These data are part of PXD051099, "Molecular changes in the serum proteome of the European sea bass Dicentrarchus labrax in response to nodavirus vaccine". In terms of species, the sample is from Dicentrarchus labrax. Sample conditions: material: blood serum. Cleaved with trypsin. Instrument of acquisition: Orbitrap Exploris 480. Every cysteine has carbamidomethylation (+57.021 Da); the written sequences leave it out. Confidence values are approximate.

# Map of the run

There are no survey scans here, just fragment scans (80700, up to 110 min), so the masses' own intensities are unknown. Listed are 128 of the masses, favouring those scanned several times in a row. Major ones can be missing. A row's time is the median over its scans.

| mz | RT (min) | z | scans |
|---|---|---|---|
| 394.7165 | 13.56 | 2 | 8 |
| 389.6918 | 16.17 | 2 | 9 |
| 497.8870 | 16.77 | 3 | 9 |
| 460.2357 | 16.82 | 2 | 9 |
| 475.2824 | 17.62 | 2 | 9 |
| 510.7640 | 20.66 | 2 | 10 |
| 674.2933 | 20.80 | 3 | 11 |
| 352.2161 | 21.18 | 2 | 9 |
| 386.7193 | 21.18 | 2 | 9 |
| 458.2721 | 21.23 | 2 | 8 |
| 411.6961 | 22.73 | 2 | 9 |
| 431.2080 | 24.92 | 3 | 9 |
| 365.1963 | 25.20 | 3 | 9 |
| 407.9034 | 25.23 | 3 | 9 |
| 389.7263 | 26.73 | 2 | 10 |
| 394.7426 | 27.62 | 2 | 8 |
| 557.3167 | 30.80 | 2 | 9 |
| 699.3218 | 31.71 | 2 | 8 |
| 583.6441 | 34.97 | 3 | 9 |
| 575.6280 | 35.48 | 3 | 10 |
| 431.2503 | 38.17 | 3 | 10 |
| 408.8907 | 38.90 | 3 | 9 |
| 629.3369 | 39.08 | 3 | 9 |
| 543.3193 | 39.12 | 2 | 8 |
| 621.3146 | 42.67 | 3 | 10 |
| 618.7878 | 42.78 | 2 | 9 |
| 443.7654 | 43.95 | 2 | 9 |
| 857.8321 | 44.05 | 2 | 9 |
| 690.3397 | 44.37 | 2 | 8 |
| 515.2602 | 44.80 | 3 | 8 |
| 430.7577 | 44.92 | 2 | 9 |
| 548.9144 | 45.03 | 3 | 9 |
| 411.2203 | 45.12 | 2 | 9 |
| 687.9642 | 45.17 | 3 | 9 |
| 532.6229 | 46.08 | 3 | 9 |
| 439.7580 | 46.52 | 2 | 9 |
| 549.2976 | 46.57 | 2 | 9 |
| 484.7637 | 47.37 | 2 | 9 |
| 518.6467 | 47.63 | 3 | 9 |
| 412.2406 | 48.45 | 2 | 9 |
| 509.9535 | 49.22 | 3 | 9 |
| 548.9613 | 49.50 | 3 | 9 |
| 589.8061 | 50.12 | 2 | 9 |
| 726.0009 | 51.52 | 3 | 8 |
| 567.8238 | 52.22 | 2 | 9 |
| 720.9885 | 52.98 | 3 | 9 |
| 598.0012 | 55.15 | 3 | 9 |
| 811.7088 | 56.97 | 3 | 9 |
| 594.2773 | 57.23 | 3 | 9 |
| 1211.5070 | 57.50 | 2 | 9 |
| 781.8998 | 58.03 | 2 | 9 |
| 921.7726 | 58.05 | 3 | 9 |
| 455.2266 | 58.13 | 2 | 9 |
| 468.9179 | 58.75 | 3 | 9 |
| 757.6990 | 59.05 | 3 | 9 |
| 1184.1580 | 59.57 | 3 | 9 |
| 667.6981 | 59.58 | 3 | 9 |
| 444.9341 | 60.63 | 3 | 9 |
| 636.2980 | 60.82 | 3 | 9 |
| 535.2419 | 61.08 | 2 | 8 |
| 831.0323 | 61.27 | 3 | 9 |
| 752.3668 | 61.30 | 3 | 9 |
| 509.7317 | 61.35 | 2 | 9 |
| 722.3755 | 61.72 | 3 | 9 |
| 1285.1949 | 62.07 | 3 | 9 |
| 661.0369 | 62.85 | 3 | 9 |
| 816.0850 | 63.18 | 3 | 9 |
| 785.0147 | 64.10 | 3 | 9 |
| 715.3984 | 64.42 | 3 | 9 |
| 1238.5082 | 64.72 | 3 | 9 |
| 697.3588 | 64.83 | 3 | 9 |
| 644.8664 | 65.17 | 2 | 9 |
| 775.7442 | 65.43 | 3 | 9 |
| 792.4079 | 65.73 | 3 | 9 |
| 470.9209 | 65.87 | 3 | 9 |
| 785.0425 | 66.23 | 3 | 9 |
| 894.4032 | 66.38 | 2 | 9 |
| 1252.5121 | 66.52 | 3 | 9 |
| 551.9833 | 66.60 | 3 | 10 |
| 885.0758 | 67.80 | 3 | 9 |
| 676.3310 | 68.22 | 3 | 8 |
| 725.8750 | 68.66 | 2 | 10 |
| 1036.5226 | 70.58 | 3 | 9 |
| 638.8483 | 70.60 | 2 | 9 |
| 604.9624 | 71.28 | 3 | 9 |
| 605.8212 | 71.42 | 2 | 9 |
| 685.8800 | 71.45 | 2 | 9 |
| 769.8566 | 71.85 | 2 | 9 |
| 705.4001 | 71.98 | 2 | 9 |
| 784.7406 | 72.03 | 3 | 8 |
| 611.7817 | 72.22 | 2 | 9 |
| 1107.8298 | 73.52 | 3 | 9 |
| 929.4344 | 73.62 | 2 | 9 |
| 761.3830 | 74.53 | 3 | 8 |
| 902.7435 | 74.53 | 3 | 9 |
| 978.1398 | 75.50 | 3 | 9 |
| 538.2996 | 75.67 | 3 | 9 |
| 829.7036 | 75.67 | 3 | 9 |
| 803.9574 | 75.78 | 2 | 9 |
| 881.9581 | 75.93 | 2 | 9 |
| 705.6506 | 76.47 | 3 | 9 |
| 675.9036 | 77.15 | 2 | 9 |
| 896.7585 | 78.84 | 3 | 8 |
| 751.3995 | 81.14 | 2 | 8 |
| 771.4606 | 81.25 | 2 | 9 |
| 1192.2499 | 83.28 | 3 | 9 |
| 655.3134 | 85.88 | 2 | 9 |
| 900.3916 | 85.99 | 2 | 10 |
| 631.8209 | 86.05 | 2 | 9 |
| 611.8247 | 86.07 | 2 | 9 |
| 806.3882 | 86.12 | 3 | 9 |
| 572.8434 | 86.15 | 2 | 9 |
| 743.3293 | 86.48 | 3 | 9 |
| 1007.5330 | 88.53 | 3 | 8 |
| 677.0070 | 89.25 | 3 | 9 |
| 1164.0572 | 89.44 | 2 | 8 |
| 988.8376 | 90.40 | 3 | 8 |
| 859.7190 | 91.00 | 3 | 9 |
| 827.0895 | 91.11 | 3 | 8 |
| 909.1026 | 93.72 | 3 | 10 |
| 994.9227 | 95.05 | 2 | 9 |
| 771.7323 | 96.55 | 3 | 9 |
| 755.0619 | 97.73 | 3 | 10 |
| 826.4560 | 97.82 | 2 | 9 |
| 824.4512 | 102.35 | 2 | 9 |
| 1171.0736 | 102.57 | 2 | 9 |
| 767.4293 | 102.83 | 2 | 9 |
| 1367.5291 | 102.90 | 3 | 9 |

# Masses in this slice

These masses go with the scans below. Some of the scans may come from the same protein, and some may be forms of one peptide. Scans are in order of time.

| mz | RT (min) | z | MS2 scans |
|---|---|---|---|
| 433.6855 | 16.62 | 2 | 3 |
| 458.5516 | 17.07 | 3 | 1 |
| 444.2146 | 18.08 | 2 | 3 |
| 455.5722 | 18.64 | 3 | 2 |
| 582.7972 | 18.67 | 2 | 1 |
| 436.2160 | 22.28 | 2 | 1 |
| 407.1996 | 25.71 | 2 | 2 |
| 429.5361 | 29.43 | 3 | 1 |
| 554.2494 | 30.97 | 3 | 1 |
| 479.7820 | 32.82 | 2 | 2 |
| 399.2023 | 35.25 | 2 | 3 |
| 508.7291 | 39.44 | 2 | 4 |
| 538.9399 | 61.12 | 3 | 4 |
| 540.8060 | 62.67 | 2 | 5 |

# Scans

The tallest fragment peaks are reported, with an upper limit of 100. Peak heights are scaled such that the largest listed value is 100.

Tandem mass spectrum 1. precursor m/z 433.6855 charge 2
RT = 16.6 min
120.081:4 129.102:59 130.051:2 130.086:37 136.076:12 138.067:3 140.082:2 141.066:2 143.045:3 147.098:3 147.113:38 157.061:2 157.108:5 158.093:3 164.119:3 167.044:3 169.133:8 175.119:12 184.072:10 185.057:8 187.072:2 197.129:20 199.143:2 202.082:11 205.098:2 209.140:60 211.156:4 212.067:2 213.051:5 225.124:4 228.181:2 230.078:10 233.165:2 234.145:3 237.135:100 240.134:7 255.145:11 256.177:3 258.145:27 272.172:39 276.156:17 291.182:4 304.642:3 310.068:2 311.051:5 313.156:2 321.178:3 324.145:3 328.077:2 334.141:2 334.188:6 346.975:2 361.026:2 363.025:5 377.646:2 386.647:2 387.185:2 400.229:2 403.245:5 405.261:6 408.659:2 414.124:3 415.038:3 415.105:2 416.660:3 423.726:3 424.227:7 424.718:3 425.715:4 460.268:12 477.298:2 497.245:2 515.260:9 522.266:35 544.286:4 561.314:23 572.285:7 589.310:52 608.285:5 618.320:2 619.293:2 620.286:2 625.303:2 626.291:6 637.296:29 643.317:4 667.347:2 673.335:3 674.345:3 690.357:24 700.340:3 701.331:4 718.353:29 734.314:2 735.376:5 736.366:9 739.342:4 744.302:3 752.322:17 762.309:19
First choice: NDDSYPR
Confidence: near certain, 98%
Peaks accounted for:
136.076 → immonium Y
157.108 → y1-H2O
158.093 → y1-NH3
175.119 → y1
202.082 → a2
212.067 → b2-H2O
213.051 → b2-NH3
230.078 → b2
255.145 → y2-NH3
272.172 → y2
328.077 → b3-NH3
414.124 → b4-H2O
522.266 → y4
637.296 → y5
734.314 → y6-H2O
752.322 → y6

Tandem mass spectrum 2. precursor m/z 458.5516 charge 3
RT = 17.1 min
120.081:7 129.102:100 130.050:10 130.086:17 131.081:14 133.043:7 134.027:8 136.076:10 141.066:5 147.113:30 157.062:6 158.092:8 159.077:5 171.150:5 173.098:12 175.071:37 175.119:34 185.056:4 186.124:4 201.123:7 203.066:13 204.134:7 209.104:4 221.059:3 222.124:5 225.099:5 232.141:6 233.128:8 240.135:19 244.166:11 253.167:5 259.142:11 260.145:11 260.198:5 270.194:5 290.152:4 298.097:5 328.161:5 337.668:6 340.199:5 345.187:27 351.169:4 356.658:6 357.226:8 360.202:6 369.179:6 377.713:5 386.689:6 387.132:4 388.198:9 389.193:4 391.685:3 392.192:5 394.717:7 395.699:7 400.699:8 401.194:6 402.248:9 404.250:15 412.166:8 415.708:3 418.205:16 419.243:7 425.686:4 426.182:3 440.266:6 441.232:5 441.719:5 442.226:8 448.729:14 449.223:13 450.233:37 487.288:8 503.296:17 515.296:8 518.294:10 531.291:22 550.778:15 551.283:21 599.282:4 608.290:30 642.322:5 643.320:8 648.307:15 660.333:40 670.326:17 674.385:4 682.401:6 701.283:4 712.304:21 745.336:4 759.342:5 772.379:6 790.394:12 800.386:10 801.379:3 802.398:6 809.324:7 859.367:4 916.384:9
First choice: GTDGRAGEDGIP[Oxidation]GR
Confidence: very likely, 90%
Peaks accounted for:
131.081 → a2
141.066 → b2-H2O
158.092 → y1-NH3
159.077 → b2
173.098 → y3(2+)
175.119 → y1
232.141 → y2
328.161 → y3-NH3
345.187 → y3
440.266 → y4-H2O
515.296 → y5
550.778 → y11(2+)
599.282 → y12-H2O(2+)
608.290 → y12(2+)
859.367 → b9
916.384 → b10

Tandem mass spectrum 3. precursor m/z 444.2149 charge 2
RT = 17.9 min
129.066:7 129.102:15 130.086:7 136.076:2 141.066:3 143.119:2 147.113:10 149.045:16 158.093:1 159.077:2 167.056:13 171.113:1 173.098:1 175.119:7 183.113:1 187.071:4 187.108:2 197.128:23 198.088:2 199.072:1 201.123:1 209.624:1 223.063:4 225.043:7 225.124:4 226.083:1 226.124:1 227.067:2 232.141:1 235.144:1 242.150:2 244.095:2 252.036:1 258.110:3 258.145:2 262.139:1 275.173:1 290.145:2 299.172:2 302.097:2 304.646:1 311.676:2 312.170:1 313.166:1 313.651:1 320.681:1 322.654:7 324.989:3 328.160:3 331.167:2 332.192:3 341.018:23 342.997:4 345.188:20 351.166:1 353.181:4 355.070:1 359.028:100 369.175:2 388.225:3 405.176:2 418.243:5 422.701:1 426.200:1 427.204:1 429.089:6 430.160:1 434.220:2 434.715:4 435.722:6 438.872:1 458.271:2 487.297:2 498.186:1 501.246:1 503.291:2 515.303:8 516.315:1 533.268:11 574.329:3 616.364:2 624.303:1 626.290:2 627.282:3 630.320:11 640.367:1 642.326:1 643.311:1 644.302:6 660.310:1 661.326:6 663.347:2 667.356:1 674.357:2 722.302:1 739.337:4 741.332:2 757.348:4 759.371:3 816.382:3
Compared with scan 2, this peptide measures about 486.22 Da lighter. Recurring here: that scan's y1, y2, y3 and y5. Shifted by that mass: scan 2's b10 to 430.160 (b5 here).
First choice: AGEDGIP[Oxidation]GR
Confidence: very likely, 90%
Peaks accounted for:
129.066 → b2
158.093 → y1-NH3
175.119 → y1
232.141 → y2
258.110 → b3
328.160 → y3-NH3
345.188 → y3
430.160 → b5
458.271 → y4
515.303 → y5
630.320 → y6
759.371 → y7
816.382 → y8

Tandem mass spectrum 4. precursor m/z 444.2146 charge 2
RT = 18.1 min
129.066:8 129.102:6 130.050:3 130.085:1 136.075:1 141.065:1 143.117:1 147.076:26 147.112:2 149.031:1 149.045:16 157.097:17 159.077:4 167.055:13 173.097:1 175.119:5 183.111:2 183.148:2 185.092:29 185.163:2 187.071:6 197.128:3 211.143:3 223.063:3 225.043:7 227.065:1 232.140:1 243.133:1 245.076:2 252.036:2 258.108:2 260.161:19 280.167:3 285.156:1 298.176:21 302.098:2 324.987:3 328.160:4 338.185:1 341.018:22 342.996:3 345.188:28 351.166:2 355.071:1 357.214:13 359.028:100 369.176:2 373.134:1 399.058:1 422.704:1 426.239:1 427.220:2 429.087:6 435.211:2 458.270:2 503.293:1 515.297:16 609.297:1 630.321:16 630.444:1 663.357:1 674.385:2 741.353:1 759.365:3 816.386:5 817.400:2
Same precursor as scan 3 and at about the same time. Shared peaks include scan 3's y1, y2, y3, y4, y5, y6, y7 and y8.
First choice: AGEDGIP[Oxidation]GR
Confidence: very likely, 90%
Peaks accounted for:
129.066 → b2
175.119 → y1
232.140 → y2
258.108 → b3
302.098 → internal GED
328.160 → y3-NH3
345.188 → y3
373.134 → b4
435.211 → parent-H2O(2+)
458.270 → y4
515.297 → y5
630.321 → y6
741.353 → y7-H2O
759.365 → y7
816.386 → y8

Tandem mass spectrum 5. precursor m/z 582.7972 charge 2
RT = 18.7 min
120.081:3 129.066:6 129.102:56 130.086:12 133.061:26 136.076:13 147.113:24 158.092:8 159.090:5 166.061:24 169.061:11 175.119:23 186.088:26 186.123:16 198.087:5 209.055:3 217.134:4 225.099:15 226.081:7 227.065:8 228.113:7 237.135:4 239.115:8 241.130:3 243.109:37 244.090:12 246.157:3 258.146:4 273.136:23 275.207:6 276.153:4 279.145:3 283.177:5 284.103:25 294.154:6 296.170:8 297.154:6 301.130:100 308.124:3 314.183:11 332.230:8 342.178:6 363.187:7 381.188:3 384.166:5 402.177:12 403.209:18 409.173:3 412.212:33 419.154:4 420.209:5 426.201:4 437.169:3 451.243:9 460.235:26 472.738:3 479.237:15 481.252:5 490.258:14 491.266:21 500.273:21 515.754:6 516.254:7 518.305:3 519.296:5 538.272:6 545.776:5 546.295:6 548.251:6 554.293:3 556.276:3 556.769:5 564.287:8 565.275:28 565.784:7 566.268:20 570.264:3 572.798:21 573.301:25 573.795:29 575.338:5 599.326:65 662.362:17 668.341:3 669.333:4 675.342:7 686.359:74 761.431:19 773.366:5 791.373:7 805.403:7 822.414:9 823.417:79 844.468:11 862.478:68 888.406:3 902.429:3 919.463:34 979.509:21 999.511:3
First choice: GQGVHSPQQAR
Confidence: near certain, 99%
Peaks accounted for:
158.092 → a2
169.061 → b2-NH3
175.119 → y1
186.088 → b2
225.099 → b3-H2O
226.081 → b3-NH3
243.109 → b3
246.157 → y2
294.154 → internal GVH
314.183 → a4
342.178 → b4
381.188 → internal GVHS
403.209 → y7-H2O(2+)
412.212 → y7(2+)
451.243 → a5
479.237 → b5
481.252 → y9-H2O(2+)
490.258 → y9(2+)
538.272 → a6
545.776 → y10-NH3(2+)
554.293 → y10(2+)
566.268 → b6
573.795 → parent-H2O(2+)
599.326 → y5
668.341 → y6-H2O
669.333 → y6-NH3
686.359 → y6
773.366 → b8-H2O
791.373 → b8
805.403 → y7-H2O
823.417 → y7
979.509 → y9

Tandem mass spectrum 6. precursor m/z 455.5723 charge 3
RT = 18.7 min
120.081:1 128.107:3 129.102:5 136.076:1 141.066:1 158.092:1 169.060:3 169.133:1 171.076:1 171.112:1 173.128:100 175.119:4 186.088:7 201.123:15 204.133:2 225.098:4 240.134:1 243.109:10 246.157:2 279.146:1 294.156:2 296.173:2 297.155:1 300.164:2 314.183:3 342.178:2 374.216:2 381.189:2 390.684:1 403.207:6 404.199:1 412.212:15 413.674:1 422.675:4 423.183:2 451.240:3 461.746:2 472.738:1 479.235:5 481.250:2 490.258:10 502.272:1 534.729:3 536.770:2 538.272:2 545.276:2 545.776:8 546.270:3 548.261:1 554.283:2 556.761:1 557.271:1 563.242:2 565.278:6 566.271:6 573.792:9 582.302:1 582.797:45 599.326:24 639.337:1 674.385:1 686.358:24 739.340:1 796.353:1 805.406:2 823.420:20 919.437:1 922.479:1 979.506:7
Compared with scan 5, this peptide measures about 200.12 Da heavier. Shared peaks include that scan's y2, y5, y6, y7, y7(2+), y9, y9(2+) and y10(2+).
First choice: SLGQGVHSPQQAR
Confidence: near certain, 99%
Peaks accounted for:
158.092 → y1-NH3
171.112 → internal LG
173.128 → a2
175.119 → y1
186.088 → internal GQ
201.123 → b2
225.098 → internal HS
240.134 → b3-H2O
243.109 → internal GQG
246.157 → y2
294.156 → internal GVH
300.164 → y5(2+)
342.178 → internal GQGV
374.216 → y3
381.189 → internal GVHS
403.207 → y7-H2O(2+)
412.212 → y7(2+)
461.746 → y8(2+)
481.250 → y9-H2O(2+)
490.258 → y9(2+)
502.272 → y4
545.276 → y10-H2O(2+)
545.776 → y10-NH3(2+)
554.283 → y10(2+)
573.792 → y11-H2O(2+)
582.302 → y5-NH3
582.797 → y11(2+)
599.326 → y5
639.337 → y12(2+)
686.358 → y6
805.406 → y7-H2O
823.420 → y7
922.479 → y8
979.506 → y9

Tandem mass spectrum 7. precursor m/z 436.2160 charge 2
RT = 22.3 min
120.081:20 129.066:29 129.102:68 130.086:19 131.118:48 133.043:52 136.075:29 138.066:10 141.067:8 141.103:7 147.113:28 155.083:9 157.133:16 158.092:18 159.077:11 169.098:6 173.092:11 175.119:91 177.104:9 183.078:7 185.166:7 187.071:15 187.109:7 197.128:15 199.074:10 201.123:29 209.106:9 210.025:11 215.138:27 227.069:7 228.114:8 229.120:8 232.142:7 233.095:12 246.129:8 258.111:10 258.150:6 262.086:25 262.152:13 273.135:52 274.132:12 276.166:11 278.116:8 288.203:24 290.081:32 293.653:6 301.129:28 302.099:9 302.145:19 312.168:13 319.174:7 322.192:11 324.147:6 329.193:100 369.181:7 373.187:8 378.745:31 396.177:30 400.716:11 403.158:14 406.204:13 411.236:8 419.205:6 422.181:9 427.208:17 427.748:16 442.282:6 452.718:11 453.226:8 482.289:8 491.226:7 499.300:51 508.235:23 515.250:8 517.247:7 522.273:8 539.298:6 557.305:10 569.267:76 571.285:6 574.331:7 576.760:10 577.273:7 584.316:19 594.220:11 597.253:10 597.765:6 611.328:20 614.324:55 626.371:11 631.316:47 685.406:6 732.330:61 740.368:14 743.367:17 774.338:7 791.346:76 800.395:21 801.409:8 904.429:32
Against scan 4, this peptide measures about 16.00 Da lighter. Shared peaks include scan 4's b2, b3, y1 and y2. Moved by the same mass: scan 4's y3 to 329.193, y4 to 442.282, y5 to 499.300, y6 to 614.324, y7 to 743.367.
First choice: AGEDGIPGR
Confidence: near certain, 99%
Peaks accounted for:
129.066 → b2
158.092 → y1-NH3
175.119 → y1
232.142 → y2
258.111 → b3
302.099 → internal GED
312.168 → y3-NH3
329.193 → y3
427.208 → parent-H2O(2+)
442.282 → y4
499.300 → y5
614.324 → y6
743.367 → y7
800.395 → y8

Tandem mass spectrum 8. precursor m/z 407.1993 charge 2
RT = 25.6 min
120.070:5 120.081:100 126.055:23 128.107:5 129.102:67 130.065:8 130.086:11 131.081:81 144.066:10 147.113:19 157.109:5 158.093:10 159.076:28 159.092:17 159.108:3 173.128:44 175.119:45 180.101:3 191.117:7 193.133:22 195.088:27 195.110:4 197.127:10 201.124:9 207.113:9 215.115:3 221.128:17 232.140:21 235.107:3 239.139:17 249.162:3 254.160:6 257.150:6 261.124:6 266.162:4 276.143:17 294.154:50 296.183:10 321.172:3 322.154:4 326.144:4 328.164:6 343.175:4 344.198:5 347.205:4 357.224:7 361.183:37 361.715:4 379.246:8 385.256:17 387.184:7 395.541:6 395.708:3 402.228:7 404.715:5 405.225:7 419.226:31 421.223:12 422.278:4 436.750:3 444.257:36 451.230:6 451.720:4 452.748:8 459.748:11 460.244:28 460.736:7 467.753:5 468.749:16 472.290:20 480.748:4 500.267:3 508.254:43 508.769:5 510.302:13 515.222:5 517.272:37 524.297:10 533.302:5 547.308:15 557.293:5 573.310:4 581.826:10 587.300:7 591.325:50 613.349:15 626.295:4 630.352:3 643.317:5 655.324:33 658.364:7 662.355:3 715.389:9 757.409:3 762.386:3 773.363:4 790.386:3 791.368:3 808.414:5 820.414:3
First choice: SAFSVM[Oxidation]R
Confidence: near certain, 99%
Peaks accounted for:
120.081 → immonium F
131.081 → a2
157.109 → y1-H2O
158.093 → y1-NH3
159.076 → b2
175.119 → y1
322.154 → y2
328.164 → y5(2+)
357.224 → y3-CH4SO
421.223 → y3
444.257 → y4-CH4SO
508.254 → y4
591.325 → y5-CH4SO
655.324 → y5
Looks chimeric with: TVKEELGVEGR, 3+, precursor 406.22. Ions: b2 201.124, y2 232.140, y3 361.183, y5 517.272, b5 587.300, y6 630.352, b7 757.409

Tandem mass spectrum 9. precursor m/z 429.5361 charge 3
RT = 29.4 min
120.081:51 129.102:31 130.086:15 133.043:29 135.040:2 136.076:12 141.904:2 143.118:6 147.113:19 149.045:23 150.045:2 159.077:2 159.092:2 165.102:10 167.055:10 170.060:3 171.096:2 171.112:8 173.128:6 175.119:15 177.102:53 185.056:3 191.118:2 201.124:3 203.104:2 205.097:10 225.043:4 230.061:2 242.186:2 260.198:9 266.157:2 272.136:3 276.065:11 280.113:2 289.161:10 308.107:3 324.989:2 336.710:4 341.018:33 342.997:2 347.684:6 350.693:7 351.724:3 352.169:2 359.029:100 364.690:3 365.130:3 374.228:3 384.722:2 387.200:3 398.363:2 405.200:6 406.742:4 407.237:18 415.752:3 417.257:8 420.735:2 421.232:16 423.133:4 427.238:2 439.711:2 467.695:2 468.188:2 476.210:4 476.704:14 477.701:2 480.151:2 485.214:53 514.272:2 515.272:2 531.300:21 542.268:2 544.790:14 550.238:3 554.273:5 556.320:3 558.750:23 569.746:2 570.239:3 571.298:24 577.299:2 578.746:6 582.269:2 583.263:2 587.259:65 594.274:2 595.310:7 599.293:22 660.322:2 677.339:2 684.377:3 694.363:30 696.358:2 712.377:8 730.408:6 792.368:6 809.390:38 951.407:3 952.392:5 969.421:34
First choice: LGFCDYNKNR
Confidence: near certain, 99%
Peaks accounted for:
120.081 → immonium F
133.043 → immonium C(cam)
136.076 → immonium Y
143.118 → a2
171.112 → b2
175.119 → y1
177.102 → internal GF-CO
205.097 → internal GF
266.157 → y4(2+)
272.136 → y2-NH3
276.065 → internal CD
280.113 → internal FC-CO
289.161 → y2
308.107 → internal FC
347.684 → y5(2+)
365.130 → internal GFC
405.200 → y6(2+)
417.257 → y3
423.133 → internal FCD
476.210 → y7-H2O(2+)
476.704 → y7-NH3(2+)
485.214 → y7(2+)
514.272 → y4-NH3
531.300 → y4
550.238 → y8-NH3(2+)
558.750 → y8(2+)
578.746 → y9-NH3(2+)
587.259 → y9(2+)
677.339 → y5-NH3
694.363 → y5
792.368 → y6-NH3
809.390 → y6
951.407 → y7-H2O
952.392 → y7-NH3
969.421 → y7

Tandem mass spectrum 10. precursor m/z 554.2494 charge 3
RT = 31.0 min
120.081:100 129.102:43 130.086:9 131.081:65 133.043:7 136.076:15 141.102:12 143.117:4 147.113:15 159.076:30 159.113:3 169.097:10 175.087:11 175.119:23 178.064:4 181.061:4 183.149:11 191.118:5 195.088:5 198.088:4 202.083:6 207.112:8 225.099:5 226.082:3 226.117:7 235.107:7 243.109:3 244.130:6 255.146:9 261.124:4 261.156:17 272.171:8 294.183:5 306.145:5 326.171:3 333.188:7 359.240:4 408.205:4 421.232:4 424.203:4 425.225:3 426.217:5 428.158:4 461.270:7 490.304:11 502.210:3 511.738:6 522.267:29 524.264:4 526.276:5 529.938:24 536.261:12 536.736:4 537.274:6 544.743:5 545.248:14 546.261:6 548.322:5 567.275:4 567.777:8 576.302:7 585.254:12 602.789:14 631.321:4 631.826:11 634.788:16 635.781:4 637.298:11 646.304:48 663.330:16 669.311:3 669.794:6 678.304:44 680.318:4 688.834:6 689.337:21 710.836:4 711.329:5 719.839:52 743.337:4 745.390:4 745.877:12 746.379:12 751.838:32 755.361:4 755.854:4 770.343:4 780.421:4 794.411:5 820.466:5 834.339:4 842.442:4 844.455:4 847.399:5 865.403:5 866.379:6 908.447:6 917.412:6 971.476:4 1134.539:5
Relative to scan 8, this peptide measures about 847.34 Da heavier. The peaks in common include scan 8's b2 and y1. Moved by the same mass, divided by the ion's charge: scan 8's y5(2+) to 751.838 (y12(2+) here).
First choice: SAFSVM[Oxidation]RNDDSYPR
Confidence: near certain, 99%
Peaks accounted for:
120.081 → immonium F
131.081 → a2
136.076 → immonium Y
159.076 → b2
175.119 → y1
255.146 → y2-NH3
272.171 → y2
306.145 → b3
511.738 → y8(2+)
522.267 → y4
585.254 → y9(2+)
602.789 → y10-CH4SO(2+)
634.788 → y10(2+)
637.298 → y5
646.304 → y11-CH4SO(2+)
669.794 → y11-NH3(2+)
678.304 → y11(2+)
719.839 → y12-CH4SO(2+)
751.838 → y12(2+)

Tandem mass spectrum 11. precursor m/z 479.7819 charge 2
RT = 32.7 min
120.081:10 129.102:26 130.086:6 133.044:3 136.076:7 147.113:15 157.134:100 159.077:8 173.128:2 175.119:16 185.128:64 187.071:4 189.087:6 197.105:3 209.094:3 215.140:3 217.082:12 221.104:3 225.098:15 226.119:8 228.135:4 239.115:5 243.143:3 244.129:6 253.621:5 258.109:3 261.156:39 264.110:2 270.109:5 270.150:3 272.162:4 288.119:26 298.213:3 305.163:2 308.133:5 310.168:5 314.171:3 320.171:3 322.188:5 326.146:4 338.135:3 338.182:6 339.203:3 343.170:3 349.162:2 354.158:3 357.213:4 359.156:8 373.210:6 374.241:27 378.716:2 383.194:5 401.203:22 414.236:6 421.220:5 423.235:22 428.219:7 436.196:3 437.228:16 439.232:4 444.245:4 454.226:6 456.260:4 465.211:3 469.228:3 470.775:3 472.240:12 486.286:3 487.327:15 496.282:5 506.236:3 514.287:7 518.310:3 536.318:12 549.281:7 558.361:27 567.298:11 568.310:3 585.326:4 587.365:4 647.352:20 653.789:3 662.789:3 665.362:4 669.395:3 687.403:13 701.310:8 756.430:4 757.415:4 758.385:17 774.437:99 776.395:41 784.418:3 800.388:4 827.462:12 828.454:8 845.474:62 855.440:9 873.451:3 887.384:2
First choice: IASEALLNK
Confidence: near certain, 99%
Peaks accounted for:
129.102 → y1-H2O
130.086 → y1-NH3
147.113 → y1
157.134 → a2
159.077 → internal AS
185.128 → b2
189.087 → internal SE-CO
217.082 → internal SE
228.135 → internal LN
243.143 → y2-H2O
244.129 → y2-NH3
261.156 → y2
270.109 → internal ASE-H2O
272.162 → b3
288.119 → internal ASE
298.213 → internal ALL
314.171 → internal EAL
357.213 → y3-NH3
359.156 → internal ASEA
373.210 → a4
374.241 → y3
378.716 → y7-H2O(2+)
383.194 → b4-H2O
401.203 → b4
414.236 → y8-H2O(2+)
444.245 → a5
454.226 → b5-H2O
470.775 → parent-H2O(2+)
472.240 → b5
487.327 → y4
558.361 → y5
585.326 → b6
669.395 → y6-H2O
687.403 → y6
756.430 → y7-H2O
757.415 → y7-NH3
774.437 → y7
827.462 → y8-H2O
828.454 → y8-NH3
845.474 → y8

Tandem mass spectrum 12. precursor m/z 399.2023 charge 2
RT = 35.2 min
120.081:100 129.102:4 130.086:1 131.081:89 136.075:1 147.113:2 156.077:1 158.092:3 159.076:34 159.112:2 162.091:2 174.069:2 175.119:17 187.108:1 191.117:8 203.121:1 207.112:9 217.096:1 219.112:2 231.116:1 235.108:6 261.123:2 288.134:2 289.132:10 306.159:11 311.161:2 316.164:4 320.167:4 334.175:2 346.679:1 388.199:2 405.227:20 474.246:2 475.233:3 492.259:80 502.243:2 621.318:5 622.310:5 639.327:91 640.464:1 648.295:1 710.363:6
Relative to scan 8, the neutral mass is about 15.99 Da lighter. Recurring here: scan 8's b2 and y1. Moved by the same mass, divided by the ion's charge: scan 8's y2 to 306.159, y3 to 405.227, y4 to 492.259, y5 to 639.327, y5(2+) to 320.167.
First choice: SAFSVMR
Confidence: near certain, 99%
Peaks accounted for:
120.081 → immonium F
131.081 → a2
158.092 → y1-NH3
159.076 → b2
159.112 → internal SV-CO
175.119 → y1
187.108 → internal SV
191.117 → internal AF-CO
203.121 → internal VM-CO
207.112 → internal FS-CO
217.096 → internal FS-H2O
219.112 → internal AF
231.116 → internal VM
235.108 → internal FS
288.134 → b3-H2O
289.132 → y2-NH3
306.159 → y2
311.161 → y5-H2O(2+)
316.164 → internal FSV-H2O
320.167 → y5(2+)
334.175 → internal FSV
346.679 → y6-H2O(2+)
388.199 → y3-NH3
405.227 → y3
474.246 → y4-H2O
475.233 → y4-NH3
492.259 → y4
621.318 → y5-H2O
639.327 → y5
710.363 → y6

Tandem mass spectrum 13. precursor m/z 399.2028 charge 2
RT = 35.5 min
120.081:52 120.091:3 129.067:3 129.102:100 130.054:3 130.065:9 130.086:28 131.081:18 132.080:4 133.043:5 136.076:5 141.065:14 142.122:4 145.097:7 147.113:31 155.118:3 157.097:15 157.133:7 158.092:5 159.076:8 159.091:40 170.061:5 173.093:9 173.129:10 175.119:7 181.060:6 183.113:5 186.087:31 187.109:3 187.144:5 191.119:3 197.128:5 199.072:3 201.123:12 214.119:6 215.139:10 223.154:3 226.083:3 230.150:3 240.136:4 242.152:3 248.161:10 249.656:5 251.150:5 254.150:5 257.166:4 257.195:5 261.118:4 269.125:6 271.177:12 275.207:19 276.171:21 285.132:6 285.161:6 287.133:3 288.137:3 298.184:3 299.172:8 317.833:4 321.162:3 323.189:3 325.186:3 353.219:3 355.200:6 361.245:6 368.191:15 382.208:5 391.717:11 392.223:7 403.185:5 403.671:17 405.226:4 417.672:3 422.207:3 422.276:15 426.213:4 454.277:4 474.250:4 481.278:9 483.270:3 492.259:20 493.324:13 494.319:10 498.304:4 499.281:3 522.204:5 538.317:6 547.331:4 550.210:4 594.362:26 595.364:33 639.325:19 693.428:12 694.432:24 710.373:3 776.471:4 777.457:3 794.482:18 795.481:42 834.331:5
Same precursor as scan 12 and at about the same time. Shared peaks include that scan's b2, y1, y3, y4, y5 and y6.
First choice: SAFSVMR
Confidence: near certain, 98%
Peaks accounted for:
120.081 → immonium F
131.081 → a2
141.065 → b2-H2O
158.092 → y1-NH3
159.076 → b2
175.119 → y1
288.137 → b3-H2O
405.226 → y3
474.250 → y4-H2O
492.259 → y4
639.325 → y5
710.373 → y6

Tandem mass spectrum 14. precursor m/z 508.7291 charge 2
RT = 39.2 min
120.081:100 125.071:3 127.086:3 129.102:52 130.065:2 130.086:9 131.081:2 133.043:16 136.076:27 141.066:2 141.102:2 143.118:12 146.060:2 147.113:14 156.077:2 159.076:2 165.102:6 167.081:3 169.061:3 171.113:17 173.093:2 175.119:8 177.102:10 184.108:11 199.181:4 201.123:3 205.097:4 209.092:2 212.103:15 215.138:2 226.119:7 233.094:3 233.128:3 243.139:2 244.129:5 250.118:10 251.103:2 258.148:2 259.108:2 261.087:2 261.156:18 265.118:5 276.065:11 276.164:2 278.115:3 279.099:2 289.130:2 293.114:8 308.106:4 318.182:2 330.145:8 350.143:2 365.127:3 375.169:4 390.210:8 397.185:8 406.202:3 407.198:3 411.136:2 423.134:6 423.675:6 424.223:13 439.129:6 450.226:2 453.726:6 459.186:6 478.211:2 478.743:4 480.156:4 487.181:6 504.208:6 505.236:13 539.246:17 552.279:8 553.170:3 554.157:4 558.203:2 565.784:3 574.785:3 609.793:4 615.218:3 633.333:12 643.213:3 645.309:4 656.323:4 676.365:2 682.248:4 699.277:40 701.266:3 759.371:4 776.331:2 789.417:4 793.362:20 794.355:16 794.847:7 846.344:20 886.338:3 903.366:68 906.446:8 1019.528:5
Compared with scan 9, this peptide measures about 270.14 Da lighter. Shared peaks include scan 9's b2. Moved by the same mass: scan 9's y3 to 147.113 (y1 here), y4 to 261.156 (y2 here), y5 to 424.223 (y3 here), y6 to 539.246 (y4 here), y7 to 699.277 (y5 here).
First choice: LGFCDYNK
Confidence: near certain, 99%
Peaks accounted for:
120.081 → immonium F
129.102 → y1-H2O
130.086 → y1-NH3
133.043 → immonium C(cam)
136.076 → immonium Y
143.118 → a2
147.113 → y1
171.113 → b2
177.102 → internal GF-CO
205.097 → internal GF
244.129 → y2-NH3
250.118 → internal YN-CO
251.103 → internal DY-CO
261.156 → y2
276.065 → internal CD
278.115 → internal YN
279.099 → internal DY
308.106 → internal FC
318.182 → b3
350.143 → y5(2+)
365.127 → internal GFC
423.134 → internal FCD
423.675 → y6(2+)
424.223 → y3
439.129 → internal CDY
478.211 → b4
480.156 → internal GFCD
539.246 → y4
553.170 → internal CDYN
682.248 → y5-NH3
699.277 → y5
846.344 → y6
886.338 → y7-NH3
903.366 → y7

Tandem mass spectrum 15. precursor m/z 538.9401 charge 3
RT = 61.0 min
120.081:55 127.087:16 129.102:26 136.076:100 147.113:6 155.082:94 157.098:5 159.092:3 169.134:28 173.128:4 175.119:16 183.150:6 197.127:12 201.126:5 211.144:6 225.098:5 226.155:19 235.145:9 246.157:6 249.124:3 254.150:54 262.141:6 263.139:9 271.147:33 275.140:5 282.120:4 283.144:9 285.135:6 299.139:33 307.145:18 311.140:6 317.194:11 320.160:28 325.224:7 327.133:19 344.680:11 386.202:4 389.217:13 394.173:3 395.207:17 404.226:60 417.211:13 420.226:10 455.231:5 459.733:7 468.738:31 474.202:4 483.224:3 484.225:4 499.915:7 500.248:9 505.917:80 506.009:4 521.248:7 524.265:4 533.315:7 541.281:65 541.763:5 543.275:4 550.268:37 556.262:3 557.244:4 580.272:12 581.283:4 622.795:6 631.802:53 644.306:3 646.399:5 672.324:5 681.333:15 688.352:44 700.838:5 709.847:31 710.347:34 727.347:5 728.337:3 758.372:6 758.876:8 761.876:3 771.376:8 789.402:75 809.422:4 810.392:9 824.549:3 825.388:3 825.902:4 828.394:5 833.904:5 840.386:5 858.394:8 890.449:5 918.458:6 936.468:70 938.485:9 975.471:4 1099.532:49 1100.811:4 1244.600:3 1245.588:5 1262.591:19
First choice: VPGVYYFTFHSAAR
Confidence: near certain, 99%
Peaks accounted for:
120.081 → immonium F
127.087 → internal PG-CO
129.102 → internal GV-CO
136.076 → immonium Y
155.082 → internal PG
157.098 → internal GV
169.134 → a2
175.119 → y1
197.127 → b2
225.098 → internal HS
226.155 → a3
235.145 → internal VY-CO
246.157 → y2
249.124 → internal FT
254.150 → b3
262.141 → y5-H2O(2+)
263.139 → internal VY
271.147 → y5(2+)
283.144 → internal YF-CO
285.135 → internal FH
299.139 → internal YY-CO
311.140 → internal YF
317.194 → y3
320.160 → internal GVY
327.133 → internal YY
344.680 → y6(2+)
386.202 → y7-H2O(2+)
395.207 → y7(2+)
404.226 → y4
417.211 → internal PGVY
459.733 → y8-H2O(2+)
468.738 → y8(2+)
474.202 → internal YYF
483.224 → internal GVYY
505.917 → y13(3+)
541.281 → y5
541.763 → y9-NH3(2+)
550.268 → y9(2+)
580.272 → internal PGVYY
622.795 → y10-H2O(2+)
631.802 → y10(2+)
672.324 → y11-H2O(2+)
681.333 → y11(2+)
688.352 → y6
700.838 → y12-H2O(2+)
709.847 → y12(2+)
710.347 → y12(2+) iso1
727.347 → internal PGVYYF
758.372 → y13(2+)
758.876 → y13(2+) iso1
789.402 → y7
918.458 → y8-H2O
936.468 → y8
1099.532 → y9
1262.591 → y10

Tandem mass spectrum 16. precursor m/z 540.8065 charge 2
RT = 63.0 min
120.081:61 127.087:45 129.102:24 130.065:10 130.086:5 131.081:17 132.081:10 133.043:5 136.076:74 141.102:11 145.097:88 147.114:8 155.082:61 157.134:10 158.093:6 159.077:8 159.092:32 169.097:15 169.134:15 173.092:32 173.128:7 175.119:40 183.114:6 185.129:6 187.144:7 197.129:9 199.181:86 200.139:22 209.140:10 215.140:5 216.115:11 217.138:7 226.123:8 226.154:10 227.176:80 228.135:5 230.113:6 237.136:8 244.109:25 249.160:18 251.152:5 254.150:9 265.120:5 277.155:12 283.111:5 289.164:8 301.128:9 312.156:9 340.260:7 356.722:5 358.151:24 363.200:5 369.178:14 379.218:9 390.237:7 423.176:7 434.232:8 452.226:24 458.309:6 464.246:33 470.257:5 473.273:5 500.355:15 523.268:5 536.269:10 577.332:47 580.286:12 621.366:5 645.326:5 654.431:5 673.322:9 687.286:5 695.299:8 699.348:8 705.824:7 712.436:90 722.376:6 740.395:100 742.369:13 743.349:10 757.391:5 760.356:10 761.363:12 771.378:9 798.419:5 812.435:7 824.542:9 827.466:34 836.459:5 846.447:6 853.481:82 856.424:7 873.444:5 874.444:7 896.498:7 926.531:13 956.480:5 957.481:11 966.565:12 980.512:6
First choice: GPVDPDVLLR
Confidence: near certain, 99%
Peaks accounted for:
127.087 → a2
155.082 → b2
158.093 → y1-NH3
175.119 → y1
226.154 → a3
254.150 → b3
356.722 → y6(2+)
369.178 → b4
500.355 → y4
712.436 → y6
827.466 → y7
926.531 → y8
Looks chimeric with: LLIYITSTR, 2+, precursor 540.33. Ions: b2 227.176, b3 340.260, y3 363.200, y4 464.246, y5 577.332, y6 740.395, y7 853.481, y8 966.565

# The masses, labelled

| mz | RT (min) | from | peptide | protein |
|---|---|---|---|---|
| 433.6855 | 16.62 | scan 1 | NDDSYPR | Complement C1q A chain (A0A8C4GNB7) |
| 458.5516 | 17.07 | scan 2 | GTDGRAGEDGIP[Oxidation]GR | Complement C1q A chain (A0A8C4GNB7) |
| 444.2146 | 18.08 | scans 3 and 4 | AGEDGIP[Oxidation]GR | Complement C1q A chain (A0A8C4GNB7) |
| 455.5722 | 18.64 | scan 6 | SLGQGVHSPQQAR | Complement C1q A chain (A0A8C4GNB7) |
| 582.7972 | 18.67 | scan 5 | GQGVHSPQQAR | Complement C1q A chain (A0A8C4GNB7) |
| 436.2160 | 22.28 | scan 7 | AGEDGIPGR | Complement C1q A chain (A0A8C4GNB7) |
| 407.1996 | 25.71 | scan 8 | SAFSVM[Oxidation]R | Complement C1q A chain (A0A8C4GNB7) |
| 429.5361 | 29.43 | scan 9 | LGFCDYNKNR | Complement C1q A chain (A0A8C4GNB7) |
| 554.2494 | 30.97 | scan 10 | SAFSVM[Oxidation]RNDDSYPR | Complement C1q A chain (A0A8C4GNB7) |
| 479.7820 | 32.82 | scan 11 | IASEALLNK | Complement C1q A chain (A0A8C4GNB7) |
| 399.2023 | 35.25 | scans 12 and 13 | SAFSVMR | Complement C1q A chain (A0A8C4GNB7) |
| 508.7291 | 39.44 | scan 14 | LGFCDYNK | Complement C1q A chain (A0A8C4GNB7) |
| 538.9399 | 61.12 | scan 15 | VPGVYYFTFHSAAR | Complement C1q A chain (A0A8C4GNB7) |
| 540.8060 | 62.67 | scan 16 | GPVDPDVLLR | Complement C1q A chain (A0A8C4GNB7) |

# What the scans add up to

- Scans 1, 2, 3, 4, 5, 6, 7, 8, 9, 10, 11, 12, 13, 14, 15 and 16: 12 peptides of Complement C1q A chain (LOC127371330, A0A8C4GNB7). These scans cover residues 28-41, 60-69, 110-136, 165-178 and 185-203 of its 257 residues.